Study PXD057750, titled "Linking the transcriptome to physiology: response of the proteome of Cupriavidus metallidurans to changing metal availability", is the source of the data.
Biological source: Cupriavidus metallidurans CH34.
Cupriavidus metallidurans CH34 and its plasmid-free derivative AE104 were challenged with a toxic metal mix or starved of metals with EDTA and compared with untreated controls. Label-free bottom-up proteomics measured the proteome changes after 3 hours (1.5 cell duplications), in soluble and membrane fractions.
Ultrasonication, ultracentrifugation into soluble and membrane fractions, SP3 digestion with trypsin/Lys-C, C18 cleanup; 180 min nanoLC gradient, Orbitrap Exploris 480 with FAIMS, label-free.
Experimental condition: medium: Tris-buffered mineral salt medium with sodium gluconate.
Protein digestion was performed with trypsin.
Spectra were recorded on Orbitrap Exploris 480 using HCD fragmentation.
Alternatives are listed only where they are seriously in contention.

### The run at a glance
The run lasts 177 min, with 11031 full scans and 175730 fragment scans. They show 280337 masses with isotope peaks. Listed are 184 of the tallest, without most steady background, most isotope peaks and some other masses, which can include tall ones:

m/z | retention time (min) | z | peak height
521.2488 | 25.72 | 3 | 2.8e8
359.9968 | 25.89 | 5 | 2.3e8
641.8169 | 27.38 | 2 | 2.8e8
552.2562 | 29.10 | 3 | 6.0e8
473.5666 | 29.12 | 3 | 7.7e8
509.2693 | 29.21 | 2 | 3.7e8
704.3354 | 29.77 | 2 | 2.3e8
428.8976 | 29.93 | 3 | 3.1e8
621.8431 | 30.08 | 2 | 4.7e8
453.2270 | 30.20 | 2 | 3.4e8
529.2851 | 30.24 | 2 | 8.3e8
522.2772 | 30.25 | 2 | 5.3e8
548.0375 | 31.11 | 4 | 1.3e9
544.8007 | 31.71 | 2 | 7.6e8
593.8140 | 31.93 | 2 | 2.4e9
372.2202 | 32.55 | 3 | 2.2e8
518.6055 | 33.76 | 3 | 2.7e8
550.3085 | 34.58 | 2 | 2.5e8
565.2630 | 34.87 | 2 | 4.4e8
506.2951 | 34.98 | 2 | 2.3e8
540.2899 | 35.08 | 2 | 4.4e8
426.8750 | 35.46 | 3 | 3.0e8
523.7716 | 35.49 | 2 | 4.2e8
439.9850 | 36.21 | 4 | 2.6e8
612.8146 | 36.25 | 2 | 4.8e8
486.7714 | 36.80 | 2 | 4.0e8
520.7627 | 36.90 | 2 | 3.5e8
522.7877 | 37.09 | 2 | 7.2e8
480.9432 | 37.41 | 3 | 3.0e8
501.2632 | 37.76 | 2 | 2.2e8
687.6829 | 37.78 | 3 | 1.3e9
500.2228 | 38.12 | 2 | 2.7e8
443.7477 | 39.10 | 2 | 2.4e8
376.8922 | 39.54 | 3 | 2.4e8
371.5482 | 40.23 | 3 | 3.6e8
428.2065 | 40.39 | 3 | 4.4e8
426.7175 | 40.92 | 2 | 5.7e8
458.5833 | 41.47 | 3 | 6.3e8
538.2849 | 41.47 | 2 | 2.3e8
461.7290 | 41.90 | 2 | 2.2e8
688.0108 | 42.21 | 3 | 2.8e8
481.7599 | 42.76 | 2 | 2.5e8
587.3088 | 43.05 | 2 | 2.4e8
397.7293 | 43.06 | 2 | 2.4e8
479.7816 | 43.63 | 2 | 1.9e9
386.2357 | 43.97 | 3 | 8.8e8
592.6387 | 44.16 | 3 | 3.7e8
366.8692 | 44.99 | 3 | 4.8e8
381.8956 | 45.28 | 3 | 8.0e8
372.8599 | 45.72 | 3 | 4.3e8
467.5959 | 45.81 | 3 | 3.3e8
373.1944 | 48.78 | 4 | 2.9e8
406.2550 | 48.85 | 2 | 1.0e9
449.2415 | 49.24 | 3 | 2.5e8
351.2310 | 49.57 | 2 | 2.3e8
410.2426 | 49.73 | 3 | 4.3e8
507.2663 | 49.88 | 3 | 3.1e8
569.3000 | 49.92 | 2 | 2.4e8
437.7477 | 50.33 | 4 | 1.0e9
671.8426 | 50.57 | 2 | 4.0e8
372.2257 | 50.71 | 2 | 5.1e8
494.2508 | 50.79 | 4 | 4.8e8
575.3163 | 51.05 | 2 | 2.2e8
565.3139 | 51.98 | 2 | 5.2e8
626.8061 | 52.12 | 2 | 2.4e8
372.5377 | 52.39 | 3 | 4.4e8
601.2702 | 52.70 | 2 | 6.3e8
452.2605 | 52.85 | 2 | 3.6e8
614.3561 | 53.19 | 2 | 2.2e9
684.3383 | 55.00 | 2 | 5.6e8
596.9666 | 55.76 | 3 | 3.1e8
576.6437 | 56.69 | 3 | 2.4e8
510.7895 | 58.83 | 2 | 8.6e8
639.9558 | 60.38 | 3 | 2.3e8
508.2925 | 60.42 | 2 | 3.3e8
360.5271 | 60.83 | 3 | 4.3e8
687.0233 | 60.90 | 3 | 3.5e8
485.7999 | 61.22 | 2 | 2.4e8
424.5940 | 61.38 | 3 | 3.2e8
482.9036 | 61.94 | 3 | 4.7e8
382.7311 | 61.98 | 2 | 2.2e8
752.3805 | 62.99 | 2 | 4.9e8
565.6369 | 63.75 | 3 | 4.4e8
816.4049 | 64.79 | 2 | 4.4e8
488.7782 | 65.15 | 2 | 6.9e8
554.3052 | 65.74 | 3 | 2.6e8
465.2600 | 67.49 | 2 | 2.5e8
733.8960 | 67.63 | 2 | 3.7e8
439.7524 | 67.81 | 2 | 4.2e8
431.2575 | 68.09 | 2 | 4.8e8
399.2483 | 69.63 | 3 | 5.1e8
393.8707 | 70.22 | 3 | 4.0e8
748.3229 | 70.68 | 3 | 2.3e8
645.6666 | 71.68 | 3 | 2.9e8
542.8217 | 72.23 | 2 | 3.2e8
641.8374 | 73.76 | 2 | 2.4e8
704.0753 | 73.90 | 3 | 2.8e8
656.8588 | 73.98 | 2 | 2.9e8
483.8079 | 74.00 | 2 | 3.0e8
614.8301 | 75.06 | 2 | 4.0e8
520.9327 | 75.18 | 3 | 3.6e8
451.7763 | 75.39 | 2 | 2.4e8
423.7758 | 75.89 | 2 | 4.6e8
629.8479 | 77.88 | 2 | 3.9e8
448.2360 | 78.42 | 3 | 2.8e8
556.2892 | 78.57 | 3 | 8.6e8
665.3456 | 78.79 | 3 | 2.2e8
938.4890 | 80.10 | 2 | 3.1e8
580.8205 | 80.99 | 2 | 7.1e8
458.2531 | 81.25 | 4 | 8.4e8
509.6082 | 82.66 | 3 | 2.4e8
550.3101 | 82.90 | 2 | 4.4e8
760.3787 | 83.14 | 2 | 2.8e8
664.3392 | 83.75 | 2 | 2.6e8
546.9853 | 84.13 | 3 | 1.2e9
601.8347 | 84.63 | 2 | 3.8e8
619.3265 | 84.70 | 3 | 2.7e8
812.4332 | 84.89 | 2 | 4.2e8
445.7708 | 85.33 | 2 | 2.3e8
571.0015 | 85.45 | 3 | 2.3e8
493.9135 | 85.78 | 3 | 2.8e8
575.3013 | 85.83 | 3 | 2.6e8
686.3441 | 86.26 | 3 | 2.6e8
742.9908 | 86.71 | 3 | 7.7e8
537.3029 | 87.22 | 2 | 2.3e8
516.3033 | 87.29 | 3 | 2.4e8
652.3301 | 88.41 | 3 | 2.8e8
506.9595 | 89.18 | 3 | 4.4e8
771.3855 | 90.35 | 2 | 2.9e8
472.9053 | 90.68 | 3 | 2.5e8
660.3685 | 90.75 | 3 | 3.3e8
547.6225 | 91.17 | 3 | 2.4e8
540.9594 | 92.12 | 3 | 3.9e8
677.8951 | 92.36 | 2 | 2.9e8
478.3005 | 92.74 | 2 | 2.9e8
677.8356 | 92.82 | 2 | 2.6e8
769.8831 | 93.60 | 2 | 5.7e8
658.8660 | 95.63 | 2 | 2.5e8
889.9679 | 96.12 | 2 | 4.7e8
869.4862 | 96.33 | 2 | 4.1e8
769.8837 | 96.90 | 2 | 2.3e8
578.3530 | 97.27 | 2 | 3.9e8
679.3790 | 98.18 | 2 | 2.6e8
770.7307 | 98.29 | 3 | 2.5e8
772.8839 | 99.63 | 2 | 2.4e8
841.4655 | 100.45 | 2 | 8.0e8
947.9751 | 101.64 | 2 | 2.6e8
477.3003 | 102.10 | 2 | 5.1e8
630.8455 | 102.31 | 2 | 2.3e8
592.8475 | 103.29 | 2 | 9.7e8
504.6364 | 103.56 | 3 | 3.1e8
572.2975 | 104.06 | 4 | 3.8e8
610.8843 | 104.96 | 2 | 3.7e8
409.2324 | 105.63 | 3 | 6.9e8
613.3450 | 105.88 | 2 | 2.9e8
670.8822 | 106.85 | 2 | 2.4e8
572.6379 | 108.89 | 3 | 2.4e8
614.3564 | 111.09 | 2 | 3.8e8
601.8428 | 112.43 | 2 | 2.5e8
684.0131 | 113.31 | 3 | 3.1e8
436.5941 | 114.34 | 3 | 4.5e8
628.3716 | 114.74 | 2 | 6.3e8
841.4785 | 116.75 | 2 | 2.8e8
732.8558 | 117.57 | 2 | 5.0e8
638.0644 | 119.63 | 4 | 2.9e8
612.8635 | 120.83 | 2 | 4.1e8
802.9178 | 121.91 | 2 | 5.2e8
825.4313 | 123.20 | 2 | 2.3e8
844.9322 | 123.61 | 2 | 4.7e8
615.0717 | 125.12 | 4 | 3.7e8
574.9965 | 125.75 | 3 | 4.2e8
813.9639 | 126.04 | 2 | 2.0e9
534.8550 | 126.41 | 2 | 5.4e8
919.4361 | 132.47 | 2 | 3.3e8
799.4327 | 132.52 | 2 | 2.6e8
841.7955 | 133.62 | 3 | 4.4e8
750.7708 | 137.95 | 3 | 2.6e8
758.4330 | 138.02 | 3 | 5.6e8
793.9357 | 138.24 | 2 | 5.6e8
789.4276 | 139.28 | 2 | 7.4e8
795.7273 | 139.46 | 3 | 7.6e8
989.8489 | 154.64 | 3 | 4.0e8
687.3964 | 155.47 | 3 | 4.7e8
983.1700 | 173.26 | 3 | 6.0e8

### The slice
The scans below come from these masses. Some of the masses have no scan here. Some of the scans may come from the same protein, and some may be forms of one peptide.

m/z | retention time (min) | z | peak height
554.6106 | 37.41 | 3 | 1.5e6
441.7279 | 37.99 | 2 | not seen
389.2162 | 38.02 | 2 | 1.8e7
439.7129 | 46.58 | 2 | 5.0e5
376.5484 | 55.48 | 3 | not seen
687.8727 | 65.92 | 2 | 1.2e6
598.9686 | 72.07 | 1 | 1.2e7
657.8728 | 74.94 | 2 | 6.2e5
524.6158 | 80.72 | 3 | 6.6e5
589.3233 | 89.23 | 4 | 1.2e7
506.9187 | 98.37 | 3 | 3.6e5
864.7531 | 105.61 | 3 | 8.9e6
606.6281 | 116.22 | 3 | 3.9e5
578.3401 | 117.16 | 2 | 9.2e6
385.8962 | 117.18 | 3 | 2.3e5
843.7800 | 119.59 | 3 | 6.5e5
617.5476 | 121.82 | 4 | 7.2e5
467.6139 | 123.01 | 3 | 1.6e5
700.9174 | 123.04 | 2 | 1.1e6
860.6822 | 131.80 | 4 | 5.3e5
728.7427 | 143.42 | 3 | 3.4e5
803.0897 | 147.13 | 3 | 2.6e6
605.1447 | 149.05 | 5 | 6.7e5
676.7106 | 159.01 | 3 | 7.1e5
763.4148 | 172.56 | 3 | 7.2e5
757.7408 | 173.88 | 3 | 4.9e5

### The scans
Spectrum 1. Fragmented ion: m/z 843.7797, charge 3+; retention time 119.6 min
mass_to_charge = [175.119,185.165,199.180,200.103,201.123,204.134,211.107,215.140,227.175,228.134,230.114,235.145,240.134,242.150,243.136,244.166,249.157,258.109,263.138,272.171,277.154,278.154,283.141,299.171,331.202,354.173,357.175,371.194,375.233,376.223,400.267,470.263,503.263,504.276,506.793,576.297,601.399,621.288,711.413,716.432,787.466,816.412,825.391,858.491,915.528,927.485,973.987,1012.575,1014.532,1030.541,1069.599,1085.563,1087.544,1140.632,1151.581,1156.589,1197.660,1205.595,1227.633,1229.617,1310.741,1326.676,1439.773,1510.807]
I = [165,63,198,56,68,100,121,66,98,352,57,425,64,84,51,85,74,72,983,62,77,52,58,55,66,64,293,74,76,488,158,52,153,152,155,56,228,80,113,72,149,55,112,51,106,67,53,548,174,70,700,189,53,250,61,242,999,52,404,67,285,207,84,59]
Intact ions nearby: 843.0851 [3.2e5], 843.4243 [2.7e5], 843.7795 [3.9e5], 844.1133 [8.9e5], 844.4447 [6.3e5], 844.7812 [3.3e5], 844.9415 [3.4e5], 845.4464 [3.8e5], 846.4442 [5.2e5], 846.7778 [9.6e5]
Matched peaks: 175.119 = y1 | 211.107 = b2-NH3 | 228.134 = b2 | 230.114 = AAS internal | 242.150 = VAA internal | 272.171 = y2 | 299.171 = y5-NH3^2+ | 357.175 = b3 | 371.194 = QEL internal | 400.267 = y3 | 470.263 = b4 | 711.413 = y6 | 927.485 = y8 | 973.987 = y19^2+ | 1014.532 = y9 | 1030.541 = y20^2+ | 1085.563 = y10 | 1151.581 = y22^2+ | 1156.589 = y11 | 1227.633 = y12 | 1326.676 = y13 | 1439.773 = y14 | 1510.807 = y15
What it could be: {"VQELLSSDFALVAAASSEPVDKPR": 0.99}
Source protein: Restriction endonuclease (Rmet_0004, Q1LSI6)

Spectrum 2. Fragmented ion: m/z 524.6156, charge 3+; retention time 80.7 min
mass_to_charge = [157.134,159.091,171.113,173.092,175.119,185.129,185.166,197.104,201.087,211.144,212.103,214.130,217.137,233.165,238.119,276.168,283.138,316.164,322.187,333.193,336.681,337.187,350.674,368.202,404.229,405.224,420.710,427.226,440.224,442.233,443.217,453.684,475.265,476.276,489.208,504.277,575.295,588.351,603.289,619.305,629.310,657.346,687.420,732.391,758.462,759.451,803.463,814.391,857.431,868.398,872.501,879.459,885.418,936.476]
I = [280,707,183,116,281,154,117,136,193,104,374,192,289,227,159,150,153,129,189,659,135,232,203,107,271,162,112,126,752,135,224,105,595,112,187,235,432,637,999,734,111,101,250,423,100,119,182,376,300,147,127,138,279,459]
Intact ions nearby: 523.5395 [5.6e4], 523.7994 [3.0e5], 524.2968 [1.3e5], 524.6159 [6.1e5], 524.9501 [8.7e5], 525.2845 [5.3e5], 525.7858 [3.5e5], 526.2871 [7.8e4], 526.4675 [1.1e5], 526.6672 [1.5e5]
Matched peaks: 157.134 = LA-CO internal | 159.091 = Imm-W | 171.113 = AV internal | 185.129 = LA internal | 197.104 = b2-NH3 | 212.103 = b4-NH3^2+ | 214.130 = b2 | 283.138 = PNA internal | 316.164 = y2-NH3 | 333.193 = y2 | 350.674 = b6^2+ | 404.229 = y3 | 440.224 = b4 | 443.217 = b8^2+ | 475.265 = y4 | 575.295 = a5 | 588.351 = y5 | 603.289 = b5 | 687.420 = y6 | 758.462 = y7 | 814.391 = b7 | 857.431 = a8 | 868.398 = b8-NH3 | 872.501 = y8 | 885.418 = b8
What it could be: {"GRPEYPNAVLAAWK": 0.99}
Source protein: Lytic transglycosylase (Rmet_3099, Q1LIQ5)

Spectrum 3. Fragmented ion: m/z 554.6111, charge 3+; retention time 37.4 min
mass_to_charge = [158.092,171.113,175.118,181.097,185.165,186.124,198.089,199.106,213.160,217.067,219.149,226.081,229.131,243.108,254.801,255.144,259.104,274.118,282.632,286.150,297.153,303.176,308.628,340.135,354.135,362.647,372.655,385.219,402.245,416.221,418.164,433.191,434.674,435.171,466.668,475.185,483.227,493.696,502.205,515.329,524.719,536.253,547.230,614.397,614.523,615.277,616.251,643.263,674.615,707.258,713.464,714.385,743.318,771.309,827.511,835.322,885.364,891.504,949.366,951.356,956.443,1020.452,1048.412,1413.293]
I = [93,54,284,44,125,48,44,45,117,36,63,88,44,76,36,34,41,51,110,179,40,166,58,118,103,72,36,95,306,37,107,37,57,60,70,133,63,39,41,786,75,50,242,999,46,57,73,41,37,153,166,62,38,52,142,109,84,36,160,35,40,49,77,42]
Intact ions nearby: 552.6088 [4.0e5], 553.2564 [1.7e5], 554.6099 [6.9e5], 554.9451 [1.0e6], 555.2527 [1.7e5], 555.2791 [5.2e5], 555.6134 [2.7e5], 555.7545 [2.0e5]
Matched peaks: 158.092 = y1-NH3 | 175.118 = y1 | 185.165 = VL-CO internal | 213.160 = VL internal | 229.131 = y2-NH3 | 243.108 = QN internal | 274.118 = b5^2+ | 286.150 = y3-NH3 | 303.176 = y3 | 354.135 = b6^2+ | 385.219 = y4-NH3 | 402.245 = y4 | 418.164 = b7^2+ | 433.191 = b3 | 466.668 = b8-NH3^2+ | 475.185 = b8^2+ | 483.227 = b5-CH4SO | 502.205 = C(+57.02)QNV internal | 515.329 = y5 | 524.719 = b9^2+ | 547.230 = b5 | 614.397 = y6 | 643.263 = b6-CH4SO | 707.258 = b6 | 713.464 = y7 | 827.511 = y8 | 835.322 = b7 | 885.364 = b8-CH4SO | 949.366 = b8
What it could be: {"M(+15.99)REGGC(+57.02)QNVVLVGAR": 0.99}
Source protein: Molybdopterin-guanine dinucleotide biosynthesis protein B (mobB, Q1LRF8)

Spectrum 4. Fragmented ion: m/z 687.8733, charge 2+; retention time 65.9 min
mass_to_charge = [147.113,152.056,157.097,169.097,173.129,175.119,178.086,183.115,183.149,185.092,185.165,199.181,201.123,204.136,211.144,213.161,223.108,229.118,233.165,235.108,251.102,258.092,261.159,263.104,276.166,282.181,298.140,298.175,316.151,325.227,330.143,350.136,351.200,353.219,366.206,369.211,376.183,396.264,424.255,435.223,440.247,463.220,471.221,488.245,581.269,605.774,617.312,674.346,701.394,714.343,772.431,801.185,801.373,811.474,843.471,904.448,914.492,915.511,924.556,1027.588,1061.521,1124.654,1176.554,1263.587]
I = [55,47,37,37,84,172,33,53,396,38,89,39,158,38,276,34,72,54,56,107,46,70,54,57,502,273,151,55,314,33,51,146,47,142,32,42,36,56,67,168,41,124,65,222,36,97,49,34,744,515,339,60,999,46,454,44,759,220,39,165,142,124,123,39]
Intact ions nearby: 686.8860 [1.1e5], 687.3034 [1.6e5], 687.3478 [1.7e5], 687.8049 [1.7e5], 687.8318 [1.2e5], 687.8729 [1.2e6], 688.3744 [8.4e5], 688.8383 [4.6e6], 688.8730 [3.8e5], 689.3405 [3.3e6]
Matched peaks: 175.119 = y1 | 223.108 = a2 | 251.102 = b2 | 282.181 = PLA internal | 298.175 = SPL internal | 330.143 = b3-H2O | 351.200 = y6^2+ | 353.219 = PLAA internal | 369.211 = SPLA internal | 424.255 = PLAAA internal | 674.346 = b7 | 701.394 = y6 | 772.431 = y7 | 843.471 = y8 | 1027.588 = y10
What it could be: {"YSPLAAAPTTNIR": 0.99}
Source protein: Restriction endonuclease (Rmet_0004, Q1LSI6)
Apparently also in the isolation window: LSDFISPEPDTR/2 at m/z 688.84, with 201.123 = b2 | 276.166 = y2 | 316.151 = b3 | 463.220 = b4 | 488.245 = y4 | 714.343 = y6 | 801.373 = y7 | 1061.521 = y9 | 1176.554 = y10 | 1263.587 = y11

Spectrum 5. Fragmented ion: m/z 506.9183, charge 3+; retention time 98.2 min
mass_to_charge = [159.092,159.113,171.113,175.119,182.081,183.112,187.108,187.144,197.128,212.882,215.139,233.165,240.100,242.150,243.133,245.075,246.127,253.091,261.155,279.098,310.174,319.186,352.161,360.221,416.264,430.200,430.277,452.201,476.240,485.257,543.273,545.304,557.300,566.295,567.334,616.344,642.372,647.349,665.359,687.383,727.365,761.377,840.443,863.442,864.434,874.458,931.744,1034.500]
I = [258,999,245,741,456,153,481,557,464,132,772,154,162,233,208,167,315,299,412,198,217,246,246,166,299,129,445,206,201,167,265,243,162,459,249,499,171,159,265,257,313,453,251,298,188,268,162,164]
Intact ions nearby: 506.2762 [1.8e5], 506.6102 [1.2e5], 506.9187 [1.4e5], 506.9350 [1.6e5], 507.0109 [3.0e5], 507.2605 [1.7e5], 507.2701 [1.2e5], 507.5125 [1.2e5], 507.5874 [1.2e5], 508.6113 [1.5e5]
Matched peaks: 159.092 = Imm-W | 215.139 = a2 | 243.133 = b2 | 310.174 = y2 | 485.257 = b4 | 761.377 = y5 | 874.458 = y6 | 1034.500 = y7
What it could be: {"ELLEC(+57.02)IWQHYK": 0.70, "something else": 0.30}
Source protein: Restriction endonuclease (Rmet_0004, Q1LSI6), if the peptide is right
Apparently also in the isolation window: TLVHDVIYDELC(+57.02)HGVVR/4 at m/z 507.01, with 175.119 = y1 | 430.277 = y4 | 566.295 = b5 | 567.334 = y5 | 665.359 = b6 | 727.365 = y6

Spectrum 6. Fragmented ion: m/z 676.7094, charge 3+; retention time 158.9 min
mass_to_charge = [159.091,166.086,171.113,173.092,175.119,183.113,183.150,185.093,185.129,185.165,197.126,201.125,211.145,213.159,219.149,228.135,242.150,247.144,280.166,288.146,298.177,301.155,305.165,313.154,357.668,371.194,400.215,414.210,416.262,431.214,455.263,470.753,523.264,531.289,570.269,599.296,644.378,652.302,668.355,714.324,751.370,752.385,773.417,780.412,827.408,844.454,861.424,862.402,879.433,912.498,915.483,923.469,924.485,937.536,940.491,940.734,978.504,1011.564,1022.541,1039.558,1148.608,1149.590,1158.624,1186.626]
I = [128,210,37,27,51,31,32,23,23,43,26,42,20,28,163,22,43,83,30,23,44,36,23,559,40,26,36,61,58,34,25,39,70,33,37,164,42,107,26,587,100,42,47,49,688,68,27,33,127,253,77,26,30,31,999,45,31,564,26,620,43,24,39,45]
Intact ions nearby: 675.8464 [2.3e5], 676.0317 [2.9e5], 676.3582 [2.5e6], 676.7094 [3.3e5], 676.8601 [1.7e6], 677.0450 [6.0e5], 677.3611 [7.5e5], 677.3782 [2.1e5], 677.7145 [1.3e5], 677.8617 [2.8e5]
Matched peaks: 175.119 = y1 | 242.150 = b3 | 305.165 = y2-NH3 | 371.194 = b4 | 431.214 = y7-H2O^2+ | 523.264 = y4 | 652.302 = y5 | 668.355 = b7 | 751.370 = y6 | 861.424 = y7-H2O | 862.402 = y7-NH3 | 879.433 = y7 | 937.536 = b10 | 978.504 = y8 | 1148.608 = y10
What it could be: {"AGLEPSLVLGLVQVESNFR": 0.90}
Source protein: Lytic transglycosylase (Rmet_3099, Q1LIQ5)
Apparently also in the isolation window: FAPIAC(+57.02)AGPLLAAEIDALGR/3 at m/z 676.03, with 416.262 = y4 | 531.289 = y5 | 644.378 = y6 | 773.417 = y7 | 844.454 = y8

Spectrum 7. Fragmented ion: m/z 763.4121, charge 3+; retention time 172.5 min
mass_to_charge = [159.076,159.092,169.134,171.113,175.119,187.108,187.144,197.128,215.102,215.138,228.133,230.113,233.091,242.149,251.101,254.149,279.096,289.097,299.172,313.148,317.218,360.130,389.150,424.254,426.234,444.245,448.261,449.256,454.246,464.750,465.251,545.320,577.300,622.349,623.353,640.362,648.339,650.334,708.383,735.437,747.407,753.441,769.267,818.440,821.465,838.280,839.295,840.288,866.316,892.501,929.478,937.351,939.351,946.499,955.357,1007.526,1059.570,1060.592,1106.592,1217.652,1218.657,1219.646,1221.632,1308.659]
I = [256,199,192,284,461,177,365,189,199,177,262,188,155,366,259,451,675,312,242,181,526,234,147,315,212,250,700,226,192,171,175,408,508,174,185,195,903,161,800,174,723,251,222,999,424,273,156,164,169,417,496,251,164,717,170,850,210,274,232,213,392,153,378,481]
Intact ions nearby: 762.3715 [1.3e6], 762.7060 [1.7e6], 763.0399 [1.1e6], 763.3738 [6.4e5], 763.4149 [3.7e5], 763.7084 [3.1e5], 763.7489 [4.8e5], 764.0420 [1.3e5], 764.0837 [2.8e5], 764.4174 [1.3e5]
Matched peaks: 159.092 = Imm-W | 175.119 = y1 | 230.113 = b2 | 313.148 = b3-H2O | 424.254 = PVLN internal | 426.234 = b4-H2O | 444.245 = b4 | 545.320 = y4 | 622.349 = b6-H2O | 640.362 = b6 | 708.383 = y5 | 735.437 = b7-H2O | 753.441 = b7 | 821.465 = y6 | 892.501 = y7 | 1007.526 = y8 | 1106.592 = y9 | 1221.632 = y10 | 1308.659 = y11
What it could be: {"QTTLPVLNLSDVDAIYAWIR": 0.99}
Source protein: Molybdopterin-guanine dinucleotide biosynthesis protein B (mobB, Q1LRF8)
Apparently also in the isolation window: YDMC(+57.02)GAASVLGTIQAVAEMGLK/3 at m/z 762.37, with 279.096 = b2 | 317.218 = y3 | 448.261 = y4 | 577.300 = y5 | 648.339 = y6 | 747.407 = y7 | 769.267 = b7 | 818.440 = y8 | 946.499 = y9 | 955.357 = b9 | 1217.652 = y12

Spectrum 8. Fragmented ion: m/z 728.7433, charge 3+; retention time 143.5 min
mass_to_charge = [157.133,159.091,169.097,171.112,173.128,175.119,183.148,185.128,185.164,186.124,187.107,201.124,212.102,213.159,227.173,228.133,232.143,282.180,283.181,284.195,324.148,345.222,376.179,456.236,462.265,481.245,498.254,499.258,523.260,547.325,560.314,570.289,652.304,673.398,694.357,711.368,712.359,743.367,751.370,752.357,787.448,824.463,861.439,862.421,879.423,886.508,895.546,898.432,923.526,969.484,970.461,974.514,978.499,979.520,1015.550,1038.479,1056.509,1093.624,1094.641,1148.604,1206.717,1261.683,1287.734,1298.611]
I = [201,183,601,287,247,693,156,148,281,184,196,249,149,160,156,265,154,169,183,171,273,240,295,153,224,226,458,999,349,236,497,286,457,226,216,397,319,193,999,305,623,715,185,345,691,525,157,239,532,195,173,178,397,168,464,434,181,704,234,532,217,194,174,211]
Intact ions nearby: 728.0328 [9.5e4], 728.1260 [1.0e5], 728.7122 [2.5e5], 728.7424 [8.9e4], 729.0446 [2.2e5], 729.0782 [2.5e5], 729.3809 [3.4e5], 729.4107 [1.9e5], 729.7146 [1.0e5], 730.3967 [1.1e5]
Compared with scan 6, the neutral mass is about 156.10 Da heavier. Recurring here: scan 6's y1, y4, y5, y6, y7, y8 and y10. Shifted by that mass: scan 6's b7 to 824.463 (b8 here), b10 to 1093.624 (b11 here).
Matched peaks: 175.119 = y1 | 284.195 = LGL internal | 462.265 = b9^2+ | 481.245 = y8-NH3^2+ | 523.260 = y4 | 547.325 = b11^2+ | 652.304 = y5 | 694.357 = b7-NH3 | 711.368 = b7 | 751.370 = y6 | 824.463 = b8 | 879.423 = y7 | 923.526 = b9 | 978.499 = y8 | 1093.624 = b11 | 1148.604 = y10 | 1206.717 = b12 | 1261.683 = y11
What it could be: {"RAGLEPSLVLGLVQVESNFR": 0.99}
Source protein: Lytic transglycosylase (Rmet_3099, Q1LIQ5)

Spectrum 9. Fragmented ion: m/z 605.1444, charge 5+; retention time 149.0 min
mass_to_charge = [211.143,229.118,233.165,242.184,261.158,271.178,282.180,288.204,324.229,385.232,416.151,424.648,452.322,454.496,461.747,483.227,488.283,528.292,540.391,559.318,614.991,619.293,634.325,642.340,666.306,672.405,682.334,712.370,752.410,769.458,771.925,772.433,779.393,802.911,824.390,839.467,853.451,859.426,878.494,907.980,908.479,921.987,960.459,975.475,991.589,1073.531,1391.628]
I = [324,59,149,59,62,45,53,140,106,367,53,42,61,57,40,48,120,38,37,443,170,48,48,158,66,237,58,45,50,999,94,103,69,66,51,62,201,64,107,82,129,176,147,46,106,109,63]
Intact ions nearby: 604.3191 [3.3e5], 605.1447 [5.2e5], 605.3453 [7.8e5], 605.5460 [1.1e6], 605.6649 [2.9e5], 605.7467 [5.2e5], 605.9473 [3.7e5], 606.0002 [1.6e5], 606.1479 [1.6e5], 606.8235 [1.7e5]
Matched peaks: 211.143 = PL internal | 271.178 = y2-NH3 | 282.180 = b3 | 288.204 = y2 | 324.229 = PLL internal | 385.232 = y7^2+ | 452.322 = PLLK internal | 488.283 = y4 | 559.318 = y5 | 672.405 = y6 | 769.458 = y7
What it could be: {"LAPLLKPDDVIWIHDYHLIPLAAELR": 0.60, "something else": 0.40}
Source protein: Trehalose-6-phosphate synthase (otsA, Q1LRI3), if the peptide is right

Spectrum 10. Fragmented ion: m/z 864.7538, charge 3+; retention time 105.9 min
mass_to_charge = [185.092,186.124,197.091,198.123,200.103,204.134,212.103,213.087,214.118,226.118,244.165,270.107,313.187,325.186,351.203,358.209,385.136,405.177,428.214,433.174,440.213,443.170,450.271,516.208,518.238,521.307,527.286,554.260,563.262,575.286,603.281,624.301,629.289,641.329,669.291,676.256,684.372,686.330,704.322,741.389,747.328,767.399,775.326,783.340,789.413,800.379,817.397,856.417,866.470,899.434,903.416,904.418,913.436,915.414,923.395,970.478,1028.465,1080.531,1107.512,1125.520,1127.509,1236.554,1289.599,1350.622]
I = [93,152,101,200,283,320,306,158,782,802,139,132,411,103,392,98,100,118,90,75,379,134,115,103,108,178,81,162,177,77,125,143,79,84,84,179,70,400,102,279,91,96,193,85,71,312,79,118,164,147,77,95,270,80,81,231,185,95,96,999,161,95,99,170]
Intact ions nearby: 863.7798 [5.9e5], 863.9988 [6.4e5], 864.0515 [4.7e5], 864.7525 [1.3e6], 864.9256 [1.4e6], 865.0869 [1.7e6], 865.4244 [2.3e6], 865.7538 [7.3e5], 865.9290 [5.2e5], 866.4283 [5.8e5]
Matched peaks: -
What it could be: unknown

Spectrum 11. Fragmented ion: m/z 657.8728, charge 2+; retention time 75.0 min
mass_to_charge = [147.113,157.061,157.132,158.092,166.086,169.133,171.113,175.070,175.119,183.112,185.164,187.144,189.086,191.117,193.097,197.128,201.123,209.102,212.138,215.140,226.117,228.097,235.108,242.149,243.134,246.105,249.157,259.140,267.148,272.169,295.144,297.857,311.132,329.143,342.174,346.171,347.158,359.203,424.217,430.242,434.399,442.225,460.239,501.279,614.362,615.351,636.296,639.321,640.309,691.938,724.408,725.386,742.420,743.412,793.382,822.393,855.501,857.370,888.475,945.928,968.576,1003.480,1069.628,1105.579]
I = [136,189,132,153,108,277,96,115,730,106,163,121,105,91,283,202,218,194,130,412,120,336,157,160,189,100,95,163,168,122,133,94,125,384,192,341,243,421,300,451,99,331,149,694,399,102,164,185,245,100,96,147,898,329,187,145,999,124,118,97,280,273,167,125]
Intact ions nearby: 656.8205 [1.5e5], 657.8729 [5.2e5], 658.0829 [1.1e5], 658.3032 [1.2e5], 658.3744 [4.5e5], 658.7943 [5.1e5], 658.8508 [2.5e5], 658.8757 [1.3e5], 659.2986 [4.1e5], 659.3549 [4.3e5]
Matched peaks: 157.061 = b2-H2O | 158.092 = y1-NH3 | 175.070 = b2 | 175.119 = y1 | 187.144 = TL-CO internal | 197.128 = TL-H2O internal | 215.140 = TL internal | 228.097 = b3-H2O | 242.149 = IQ internal | 246.105 = b3 | 329.143 = b4-H2O | 342.174 = y3-NH3 | 347.158 = b4 | 359.203 = y3 | 430.242 = y4 | 442.225 = b5-H2O | 460.239 = b5 | 501.279 = y5 | 614.362 = y6 | 724.408 = y7-H2O | 725.386 = y7-NH3 | 742.420 = y7 | 855.501 = y8 | 968.576 = y9 | 1069.628 = y10
What it could be: {"SSATLIQIAAPSR": 0.99}
Source protein: Trehalose-6-phosphate synthase (otsA, Q1LRI3)

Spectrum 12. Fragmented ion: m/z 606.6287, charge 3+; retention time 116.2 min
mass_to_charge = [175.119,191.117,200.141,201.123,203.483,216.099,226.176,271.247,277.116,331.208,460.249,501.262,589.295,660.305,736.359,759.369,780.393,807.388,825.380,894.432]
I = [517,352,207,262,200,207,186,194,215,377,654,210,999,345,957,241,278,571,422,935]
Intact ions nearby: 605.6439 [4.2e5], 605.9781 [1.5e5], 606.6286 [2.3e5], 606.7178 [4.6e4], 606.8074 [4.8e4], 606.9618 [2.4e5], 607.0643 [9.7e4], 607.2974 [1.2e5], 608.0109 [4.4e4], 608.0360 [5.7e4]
Matched peaks: 175.119 = y1 | 200.141 = b2 | 277.116 = FE internal | 331.208 = y3 | 460.249 = y4 | 589.295 = y5 | 660.305 = b6-H2O | 736.359 = y6 | 807.388 = y7 | 825.380 = b7 | 894.432 = y8
What it could be: {"AKDFDTFVSAFEEVGR": 0.99}
Source protein: Single-stranded-DNA-specific exonuclease RecJ (recJ, Q1LPK2)

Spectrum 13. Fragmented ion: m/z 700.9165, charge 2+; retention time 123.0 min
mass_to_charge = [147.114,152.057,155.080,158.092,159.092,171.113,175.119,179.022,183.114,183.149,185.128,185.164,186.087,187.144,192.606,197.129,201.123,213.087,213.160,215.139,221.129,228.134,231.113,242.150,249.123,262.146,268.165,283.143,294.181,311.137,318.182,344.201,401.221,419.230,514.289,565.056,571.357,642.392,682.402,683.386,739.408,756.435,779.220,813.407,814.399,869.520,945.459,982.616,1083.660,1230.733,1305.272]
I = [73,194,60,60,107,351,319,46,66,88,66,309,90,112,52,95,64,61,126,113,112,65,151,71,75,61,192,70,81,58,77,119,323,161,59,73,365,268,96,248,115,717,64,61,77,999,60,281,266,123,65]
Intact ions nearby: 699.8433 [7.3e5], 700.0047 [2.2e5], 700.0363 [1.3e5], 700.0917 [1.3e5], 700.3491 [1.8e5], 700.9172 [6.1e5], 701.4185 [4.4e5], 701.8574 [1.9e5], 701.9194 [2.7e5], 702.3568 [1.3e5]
Matched peaks: 158.092 = y1-NH3 | 171.113 = b2 | 175.119 = y1 | 183.114 = LS-H2O internal | 185.164 = VL-CO internal | 186.087 = NA internal | 187.144 = TI-CO internal | 197.129 = PV internal | 201.123 = LS internal | 213.160 = VL internal | 215.139 = TI internal | 221.129 = FT-CO internal | 228.134 = LN internal | 231.113 = FT-H2O internal | 249.123 = FT internal | 262.146 = y2 | 268.165 = APV internal | 283.143 = NAP internal | 318.182 = b3 | 401.221 = b4-H2O | 419.230 = b4 | 571.357 = y5 | 642.392 = y6 | 739.408 = y7-NH3 | 756.435 = y7 | 869.520 = y8 | 982.616 = y9 | 1083.660 = y10 | 1230.733 = y11
What it could be: {"AVFTILNAPVLSR": 0.99}
Source protein: Restriction endonuclease (Rmet_0004, Q1LSI6)

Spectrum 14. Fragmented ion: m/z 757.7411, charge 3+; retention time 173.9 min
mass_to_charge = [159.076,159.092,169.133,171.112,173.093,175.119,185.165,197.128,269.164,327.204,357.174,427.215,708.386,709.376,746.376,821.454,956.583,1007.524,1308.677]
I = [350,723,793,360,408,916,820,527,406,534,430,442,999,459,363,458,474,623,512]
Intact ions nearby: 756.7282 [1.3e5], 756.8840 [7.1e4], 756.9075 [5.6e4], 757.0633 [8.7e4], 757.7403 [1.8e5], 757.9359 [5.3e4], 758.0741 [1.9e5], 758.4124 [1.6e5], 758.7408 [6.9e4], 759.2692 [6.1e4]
Compared with scan 7, the neutral mass is about 17.01 Da lighter. Shared peaks include scan 7's y1, y5, y6, y8 and y11.
Matched peaks: 159.092 = Imm-W | 169.133 = PV-CO internal | 175.119 = y1 | 197.128 = PV internal | 427.215 = b4 | 708.386 = y5 | 821.454 = y6 | 1007.524 = y8 | 1308.677 = y11
What it could be: {"(-17.03)-QTTLPVLNLSDVDAIYAWIR": 0.90}
Source protein: Molybdopterin-guanine dinucleotide biosynthesis protein B (mobB, Q1LRF8)

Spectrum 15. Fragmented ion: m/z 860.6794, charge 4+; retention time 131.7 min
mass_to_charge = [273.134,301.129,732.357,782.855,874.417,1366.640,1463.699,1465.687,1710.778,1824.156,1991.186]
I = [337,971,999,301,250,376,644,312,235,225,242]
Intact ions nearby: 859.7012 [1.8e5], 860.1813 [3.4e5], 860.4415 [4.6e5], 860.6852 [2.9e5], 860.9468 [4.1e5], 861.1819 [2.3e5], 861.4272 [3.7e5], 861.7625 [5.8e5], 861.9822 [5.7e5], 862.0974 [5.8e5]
Matched peaks: 273.134 = a2 | 301.129 = b2 | 732.357 = y13^2+ | 782.855 = b14^2+ | 874.417 = b16-NH3^2+ | 1366.640 = y12 | 1463.699 = y13
What it could be: {"HYPEEKPSPEIGEALSVLPPDTDLVMVEGYK": 0.60, "something else": 0.40}
Source protein: Molybdopterin-guanine dinucleotide biosynthesis protein B (mobB, Q1LRF8), if the peptide is right

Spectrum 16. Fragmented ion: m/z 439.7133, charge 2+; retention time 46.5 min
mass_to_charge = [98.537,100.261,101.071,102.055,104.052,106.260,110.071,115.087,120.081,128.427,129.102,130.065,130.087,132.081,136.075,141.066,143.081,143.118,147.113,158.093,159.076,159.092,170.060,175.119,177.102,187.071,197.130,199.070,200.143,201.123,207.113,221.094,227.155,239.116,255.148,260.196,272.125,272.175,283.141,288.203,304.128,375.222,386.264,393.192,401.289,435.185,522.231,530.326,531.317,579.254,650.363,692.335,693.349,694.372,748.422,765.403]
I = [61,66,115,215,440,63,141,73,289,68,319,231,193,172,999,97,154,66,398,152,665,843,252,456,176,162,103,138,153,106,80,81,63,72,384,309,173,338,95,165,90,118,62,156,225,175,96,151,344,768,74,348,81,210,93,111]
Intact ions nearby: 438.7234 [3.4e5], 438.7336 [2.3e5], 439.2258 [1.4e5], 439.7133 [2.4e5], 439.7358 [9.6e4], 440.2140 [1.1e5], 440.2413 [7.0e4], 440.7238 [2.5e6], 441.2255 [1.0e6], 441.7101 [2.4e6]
Matched peaks: 102.055 = Imm-E | 104.052 = Imm-M | 158.093 = y1-NH3 | 159.092 = Imm-W | 175.119 = y1 | 272.175 = a2 | 393.192 = y3 | 522.231 = y4 | 579.254 = y5 | 692.335 = y6
What it could be: {"WLGEMSR": 0.90}
Source protein: Lytic transglycosylase (Rmet_3099, Q1LIQ5)

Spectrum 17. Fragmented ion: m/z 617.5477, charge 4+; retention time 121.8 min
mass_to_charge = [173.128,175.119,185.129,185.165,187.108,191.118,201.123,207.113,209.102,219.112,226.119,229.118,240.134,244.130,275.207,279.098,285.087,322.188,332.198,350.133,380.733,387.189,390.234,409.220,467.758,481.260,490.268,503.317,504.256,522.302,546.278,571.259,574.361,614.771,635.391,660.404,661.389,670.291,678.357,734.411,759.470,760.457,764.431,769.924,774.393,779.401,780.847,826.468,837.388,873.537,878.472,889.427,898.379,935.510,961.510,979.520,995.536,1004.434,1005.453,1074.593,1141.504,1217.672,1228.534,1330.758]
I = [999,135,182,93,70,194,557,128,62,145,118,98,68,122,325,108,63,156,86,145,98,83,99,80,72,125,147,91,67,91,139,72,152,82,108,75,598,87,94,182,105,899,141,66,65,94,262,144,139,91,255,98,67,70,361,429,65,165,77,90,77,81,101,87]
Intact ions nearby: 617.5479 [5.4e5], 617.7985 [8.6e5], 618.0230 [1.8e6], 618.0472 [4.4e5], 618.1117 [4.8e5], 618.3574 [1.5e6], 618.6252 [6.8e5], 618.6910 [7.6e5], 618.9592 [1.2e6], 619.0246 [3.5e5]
Matched peaks: 175.119 = y1 | 185.129 = b2 | 332.198 = b3 | 409.220 = y3 | 546.278 = y4 | 571.259 = y9^2+ | 614.771 = y10^2+ | 670.291 = y11-NH3^2+ | 774.393 = y6 | 780.847 = y13^2+ | 837.388 = y14^2+ | 889.427 = y7 | 1004.434 = y8 | 1141.504 = y9 | 1228.534 = y10
What it could be: {"ALFAYDLLGFQSHDDVEHFSR": 0.99}
Source protein: Trehalose-6-phosphate synthase (otsA, Q1LRI3)

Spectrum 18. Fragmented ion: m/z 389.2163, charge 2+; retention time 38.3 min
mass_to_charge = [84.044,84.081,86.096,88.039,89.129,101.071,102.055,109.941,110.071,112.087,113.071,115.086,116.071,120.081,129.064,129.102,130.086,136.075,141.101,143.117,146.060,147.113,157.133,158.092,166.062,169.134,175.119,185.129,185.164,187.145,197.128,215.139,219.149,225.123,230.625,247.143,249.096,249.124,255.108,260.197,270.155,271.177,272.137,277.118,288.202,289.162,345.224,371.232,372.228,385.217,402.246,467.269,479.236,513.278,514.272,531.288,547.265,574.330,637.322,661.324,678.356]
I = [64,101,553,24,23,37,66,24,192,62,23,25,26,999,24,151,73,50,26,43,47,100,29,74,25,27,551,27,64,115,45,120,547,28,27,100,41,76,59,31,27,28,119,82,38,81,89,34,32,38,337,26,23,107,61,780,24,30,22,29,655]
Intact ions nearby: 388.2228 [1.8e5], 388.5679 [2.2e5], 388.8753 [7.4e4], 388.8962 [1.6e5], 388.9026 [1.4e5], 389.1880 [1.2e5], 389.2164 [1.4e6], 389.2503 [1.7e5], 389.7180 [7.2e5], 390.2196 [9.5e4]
Matched peaks: 86.096 = Imm-L/I | 88.039 = Imm-D | 112.087 = Imm-R-NH3 | 120.081 = Imm-F | 158.092 = y1-NH3 | 175.119 = y1 | 219.149 = a2 | 247.143 = b2 | 271.177 = y2-NH3 | 288.202 = y2 | 345.224 = y3 | 513.278 = y5-H2O | 531.288 = y5
What it could be: {"FVADGLR": 0.55, "something else": 0.45}
Source protein: Molybdopterin-guanine dinucleotide biosynthesis protein B (mobB, Q1LRF8), if the peptide is right

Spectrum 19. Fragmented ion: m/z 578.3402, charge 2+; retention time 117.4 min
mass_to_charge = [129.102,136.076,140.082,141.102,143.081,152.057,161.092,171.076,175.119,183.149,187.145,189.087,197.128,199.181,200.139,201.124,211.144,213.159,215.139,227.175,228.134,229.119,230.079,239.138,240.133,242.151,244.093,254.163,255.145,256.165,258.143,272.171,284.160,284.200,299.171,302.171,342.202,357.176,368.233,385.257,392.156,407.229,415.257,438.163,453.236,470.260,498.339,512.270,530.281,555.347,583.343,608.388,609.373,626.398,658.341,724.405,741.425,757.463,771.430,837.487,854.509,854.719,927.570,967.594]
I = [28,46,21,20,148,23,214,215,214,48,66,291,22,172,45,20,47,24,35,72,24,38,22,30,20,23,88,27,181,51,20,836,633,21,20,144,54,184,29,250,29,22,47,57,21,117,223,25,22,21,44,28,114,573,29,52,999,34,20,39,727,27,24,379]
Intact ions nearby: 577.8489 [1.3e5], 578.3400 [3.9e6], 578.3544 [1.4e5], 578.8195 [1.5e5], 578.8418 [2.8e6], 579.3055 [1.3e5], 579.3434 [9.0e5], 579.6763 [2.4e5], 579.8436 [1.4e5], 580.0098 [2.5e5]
Matched peaks: 161.092 = a2 | 171.076 = b2-H2O | 175.119 = y1 | 183.149 = IP-CO internal | 187.145 = TL-CO internal | 189.087 = b2 | 197.128 = TL-H2O internal | 199.181 = LL-CO internal | 201.124 = LD-CO internal | 211.144 = IP internal | 215.139 = TL internal | 227.175 = LL internal | 229.119 = LD internal | 242.151 = QL internal | 244.093 = DQ internal | 254.163 = y2-H2O | 255.145 = y2-NH3 | 272.171 = y2 | 284.160 = b3-H2O | 302.171 = b3 | 342.202 = LLD internal | 357.176 = LDQ internal | 368.233 = y3-NH3 | 385.257 = y3 | 415.257 = b4 | 470.260 = LLDQ internal | 498.339 = y4 | 512.270 = b5-H2O | 530.281 = b5 | 609.373 = y5-NH3 | 626.398 = y5 | 658.341 = b6 | 724.405 = y6-NH3 | 741.425 = y6 | 771.430 = b7 | 837.487 = y7-NH3 | 854.509 = y7 | 967.594 = y8
What it could be: {"STLLDQLIPR": 0.99}
Source protein: Molybdopterin-guanine dinucleotide biosynthesis protein B (mobB, Q1LRF8)

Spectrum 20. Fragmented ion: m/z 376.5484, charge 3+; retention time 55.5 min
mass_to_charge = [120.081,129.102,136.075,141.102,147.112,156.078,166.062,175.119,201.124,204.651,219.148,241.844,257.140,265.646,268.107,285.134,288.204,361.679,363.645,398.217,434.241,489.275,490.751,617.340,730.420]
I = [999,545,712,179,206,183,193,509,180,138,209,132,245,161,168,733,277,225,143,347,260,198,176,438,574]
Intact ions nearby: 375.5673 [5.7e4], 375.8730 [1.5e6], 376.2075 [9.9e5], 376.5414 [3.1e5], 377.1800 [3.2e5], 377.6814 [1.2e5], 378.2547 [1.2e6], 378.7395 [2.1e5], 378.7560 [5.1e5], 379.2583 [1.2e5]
Matched peaks: 120.081 = Imm-F | 175.119 = y1 | 257.140 = FH-CO internal | 285.134 = FH internal | 288.204 = y2 | 398.217 = b3 | 434.241 = y7^2+ | 489.275 = y4 | 617.340 = y5 | 730.420 = y6
What it could be: {"LFHLQSNLR": 0.99}
Source protein: Lytic transglycosylase (Rmet_3099, Q1LIQ5)

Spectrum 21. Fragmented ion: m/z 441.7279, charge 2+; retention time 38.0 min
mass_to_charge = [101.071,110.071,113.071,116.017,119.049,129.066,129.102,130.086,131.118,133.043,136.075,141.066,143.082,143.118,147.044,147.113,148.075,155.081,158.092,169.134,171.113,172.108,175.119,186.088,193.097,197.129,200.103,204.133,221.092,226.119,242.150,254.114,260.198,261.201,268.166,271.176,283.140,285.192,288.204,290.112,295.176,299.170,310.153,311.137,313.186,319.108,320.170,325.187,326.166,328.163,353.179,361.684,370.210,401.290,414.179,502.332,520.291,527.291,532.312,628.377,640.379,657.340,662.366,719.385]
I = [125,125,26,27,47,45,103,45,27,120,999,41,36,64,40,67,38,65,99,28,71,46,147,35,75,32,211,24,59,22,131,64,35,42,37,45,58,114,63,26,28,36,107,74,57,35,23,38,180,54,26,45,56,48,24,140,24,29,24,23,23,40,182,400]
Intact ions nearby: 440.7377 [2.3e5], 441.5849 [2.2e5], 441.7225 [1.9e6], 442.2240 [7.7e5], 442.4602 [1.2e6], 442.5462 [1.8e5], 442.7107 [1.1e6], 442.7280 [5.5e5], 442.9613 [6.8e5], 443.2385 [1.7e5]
Matched peaks: 133.043 = Imm-C(cam) | 136.075 = Imm-Y | 158.092 = y1-NH3 | 175.119 = y1 | 193.097 = a2 | 221.092 = b2 | 271.176 = y2-NH3 | 288.204 = y2 | 319.108 = GC(+57.02)T internal | 401.290 = y3 | 502.332 = y4 | 662.366 = y5 | 719.385 = y6
What it could be: {"YGC(+57.02)TILR": 0.99}
Source protein: Lytic transglycosylase (Rmet_3099, Q1LIQ5)

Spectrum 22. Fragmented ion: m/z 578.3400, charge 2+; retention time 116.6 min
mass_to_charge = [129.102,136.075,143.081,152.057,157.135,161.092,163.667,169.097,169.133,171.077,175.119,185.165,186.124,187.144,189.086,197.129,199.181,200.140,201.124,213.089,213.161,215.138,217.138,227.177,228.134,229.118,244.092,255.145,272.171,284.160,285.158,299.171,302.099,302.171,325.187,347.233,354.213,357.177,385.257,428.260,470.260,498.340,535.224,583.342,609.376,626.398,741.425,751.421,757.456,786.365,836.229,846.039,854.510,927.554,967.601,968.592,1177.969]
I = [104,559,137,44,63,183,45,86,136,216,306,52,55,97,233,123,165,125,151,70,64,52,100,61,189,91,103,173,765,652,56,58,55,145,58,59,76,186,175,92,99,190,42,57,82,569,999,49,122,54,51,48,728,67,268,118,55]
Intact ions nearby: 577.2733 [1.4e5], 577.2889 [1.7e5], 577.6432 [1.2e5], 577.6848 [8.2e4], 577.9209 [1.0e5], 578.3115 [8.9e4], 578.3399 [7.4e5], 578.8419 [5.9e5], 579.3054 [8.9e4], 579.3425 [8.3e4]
The same precursor as scan 19. Recurring here: that scan's y1, y2, y3, y4, y5, y6, y7 and y8.
Matched peaks: 161.092 = a2 | 171.077 = b2-H2O | 175.119 = y1 | 187.144 = TL-CO internal | 189.086 = b2 | 197.129 = TL-H2O internal | 199.181 = LL-CO internal | 201.124 = LD-CO internal | 215.138 = TL internal | 227.177 = LL internal | 229.118 = LD internal | 244.092 = DQ internal | 255.145 = y2-NH3 | 272.171 = y2 | 284.160 = b3-H2O | 302.171 = b3 | 357.177 = LDQ internal | 385.257 = y3 | 470.260 = LLDQ internal | 498.340 = y4 | 609.376 = y5-NH3 | 626.398 = y5 | 741.425 = y6 | 854.510 = y7 | 967.601 = y8
What it could be: {"STLLDQLIPR": 0.99}
Source protein: Molybdopterin-guanine dinucleotide biosynthesis protein B (mobB, Q1LRF8)

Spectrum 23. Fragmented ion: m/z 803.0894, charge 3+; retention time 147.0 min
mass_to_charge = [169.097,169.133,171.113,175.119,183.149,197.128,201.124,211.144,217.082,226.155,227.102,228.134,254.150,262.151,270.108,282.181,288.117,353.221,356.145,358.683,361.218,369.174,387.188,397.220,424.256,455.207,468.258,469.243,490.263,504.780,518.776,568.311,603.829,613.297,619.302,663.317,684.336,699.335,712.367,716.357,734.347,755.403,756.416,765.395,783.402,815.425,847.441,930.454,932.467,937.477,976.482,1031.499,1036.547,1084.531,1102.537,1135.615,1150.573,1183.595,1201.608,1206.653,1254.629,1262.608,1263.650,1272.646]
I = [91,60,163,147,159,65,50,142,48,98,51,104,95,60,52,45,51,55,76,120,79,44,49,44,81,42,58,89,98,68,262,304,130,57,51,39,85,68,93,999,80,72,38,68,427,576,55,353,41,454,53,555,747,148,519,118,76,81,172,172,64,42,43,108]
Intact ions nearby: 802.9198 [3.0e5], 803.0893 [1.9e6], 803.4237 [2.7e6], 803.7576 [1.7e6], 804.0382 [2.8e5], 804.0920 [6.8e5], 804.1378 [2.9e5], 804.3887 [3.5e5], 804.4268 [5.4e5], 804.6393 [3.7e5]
Matched peaks: 169.097 = b2 | 169.133 = VP-CO internal | 171.113 = VA internal | 175.119 = y1 | 183.149 = PL-CO internal | 197.128 = VP internal | 211.144 = PL internal | 217.082 = TD internal | 227.102 = PE internal | 254.150 = VPG internal | 262.151 = y2 | 270.108 = ATD-H2O internal | 282.181 = b3 | 288.117 = ATD internal | 353.221 = VPGV internal | 356.145 = PEE internal | 358.683 = y6^2+ | 361.218 = y3 | 369.174 = DVPG internal | 387.188 = VATD internal | 424.256 = PGVVA internal | 468.258 = b4 | 490.263 = y4 | 613.297 = PLWTD internal | 619.302 = y5 | 684.336 = b6 | 699.335 = y6-NH3 | 712.367 = PLWTDV internal | 716.357 = y6 | 755.403 = y15-H2O^2+ | 765.395 = b7-H2O | 783.402 = b7 | 815.425 = y7 | 930.454 = y8 | 937.477 = b9 | 1031.499 = y9 | 1036.547 = b10 | 1084.531 = y10-H2O | 1102.537 = y10 | 1135.615 = b11 | 1183.595 = y11-H2O | 1201.608 = y11 | 1206.653 = b12 | 1254.629 = y12-H2O | 1272.646 = y12
What it could be: {"APLWTDVPGVVAVATDVPEEVSR": 0.98}
Source protein: Molybdopterin-guanine dinucleotide biosynthesis protein B (mobB, Q1LRF8)

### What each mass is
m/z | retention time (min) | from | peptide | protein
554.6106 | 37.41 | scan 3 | M(+15.99)REGGC(+57.02)QNVVLVGAR | mobB
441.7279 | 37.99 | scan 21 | YGC(+57.02)TILR | Lytic transglycosylase (Q1LIQ5)
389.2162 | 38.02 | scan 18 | FVADGLR (uncertain) | mobB, if the peptide is right
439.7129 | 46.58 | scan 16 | WLGEMSR | Lytic transglycosylase (Q1LIQ5)
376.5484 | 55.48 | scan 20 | LFHLQSNLR | Lytic transglycosylase (Q1LIQ5)
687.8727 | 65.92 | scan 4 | YSPLAAAPTTNIR | Restriction endonuclease (Q1LSI6)
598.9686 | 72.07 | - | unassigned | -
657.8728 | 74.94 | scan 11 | SSATLIQIAAPSR | otsA
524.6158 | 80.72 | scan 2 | GRPEYPNAVLAAWK | Lytic transglycosylase (Q1LIQ5)
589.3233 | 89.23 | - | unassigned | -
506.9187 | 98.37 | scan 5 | ELLEC(+57.02)IWQHYK (uncertain) | Restriction endonuclease (Q1LSI6), if the peptide is right
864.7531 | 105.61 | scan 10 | unassigned | -
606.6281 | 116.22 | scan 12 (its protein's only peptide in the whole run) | AKDFDTFVSAFEEVGR | recJ (rests on one peptide)
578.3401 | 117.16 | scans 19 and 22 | STLLDQLIPR | mobB
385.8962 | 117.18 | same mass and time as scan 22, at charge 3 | STLLDQLIPR | mobB
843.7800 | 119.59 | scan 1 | VQELLSSDFALVAAASSEPVDKPR | Restriction endonuclease (Q1LSI6)
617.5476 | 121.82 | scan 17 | ALFAYDLLGFQSHDDVEHFSR | otsA
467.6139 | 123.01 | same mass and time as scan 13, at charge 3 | AVFTILNAPVLSR | Restriction endonuclease (Q1LSI6)
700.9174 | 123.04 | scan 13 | AVFTILNAPVLSR | Restriction endonuclease (Q1LSI6)
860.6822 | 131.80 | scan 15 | HYPEEKPSPEIGEALSVLPPDTDLVMVEGYK (uncertain) | mobB, if the peptide is right
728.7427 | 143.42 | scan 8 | RAGLEPSLVLGLVQVESNFR | Lytic transglycosylase (Q1LIQ5)
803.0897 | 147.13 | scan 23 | APLWTDVPGVVAVATDVPEEVSR | mobB
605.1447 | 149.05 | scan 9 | LAPLLKPDDVIWIHDYHLIPLAAELR (uncertain) | otsA, if the peptide is right
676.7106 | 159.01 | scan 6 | AGLEPSLVLGLVQVESNFR | Lytic transglycosylase (Q1LIQ5)
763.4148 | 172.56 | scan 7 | QTTLPVLNLSDVDAIYAWIR | mobB
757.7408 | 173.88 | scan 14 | (-17.03)-QTTLPVLNLSDVDAIYAWIR | mobB

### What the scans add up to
- Scans 1, 4 and 13: 3 peptides of Restriction endonuclease (Rmet_0004, Q1LSI6). These scans cover residues 132-144, 173-185 and 346-369 of its 369 residues. Scan 5 may belong here too.
- Scans 2, 6, 8, 16, 20 and 21: 6 peptides of Lytic transglycosylase (Rmet_3099, Q1LIQ5). These scans cover residues 72-78, 103-122, 153-168 and 190-203 of its 251 residues.
- Scans 3, 7, 14, 19, 22 and 23: 4 peptides of Molybdopterin-guanine dinucleotide biosynthesis protein B (mobB, Q1LRF8). These scans cover residues 15-24, 54-68 and 122-164 of its 169 residues. Scans 15 and 18 may belong here too.
- Scans 11 and 17: 2 peptides of Trehalose-6-phosphate synthase (otsA, Q1LRI3). These scans cover residues 182-202 and 296-308 of its 464 residues. Scan 9 may belong here too.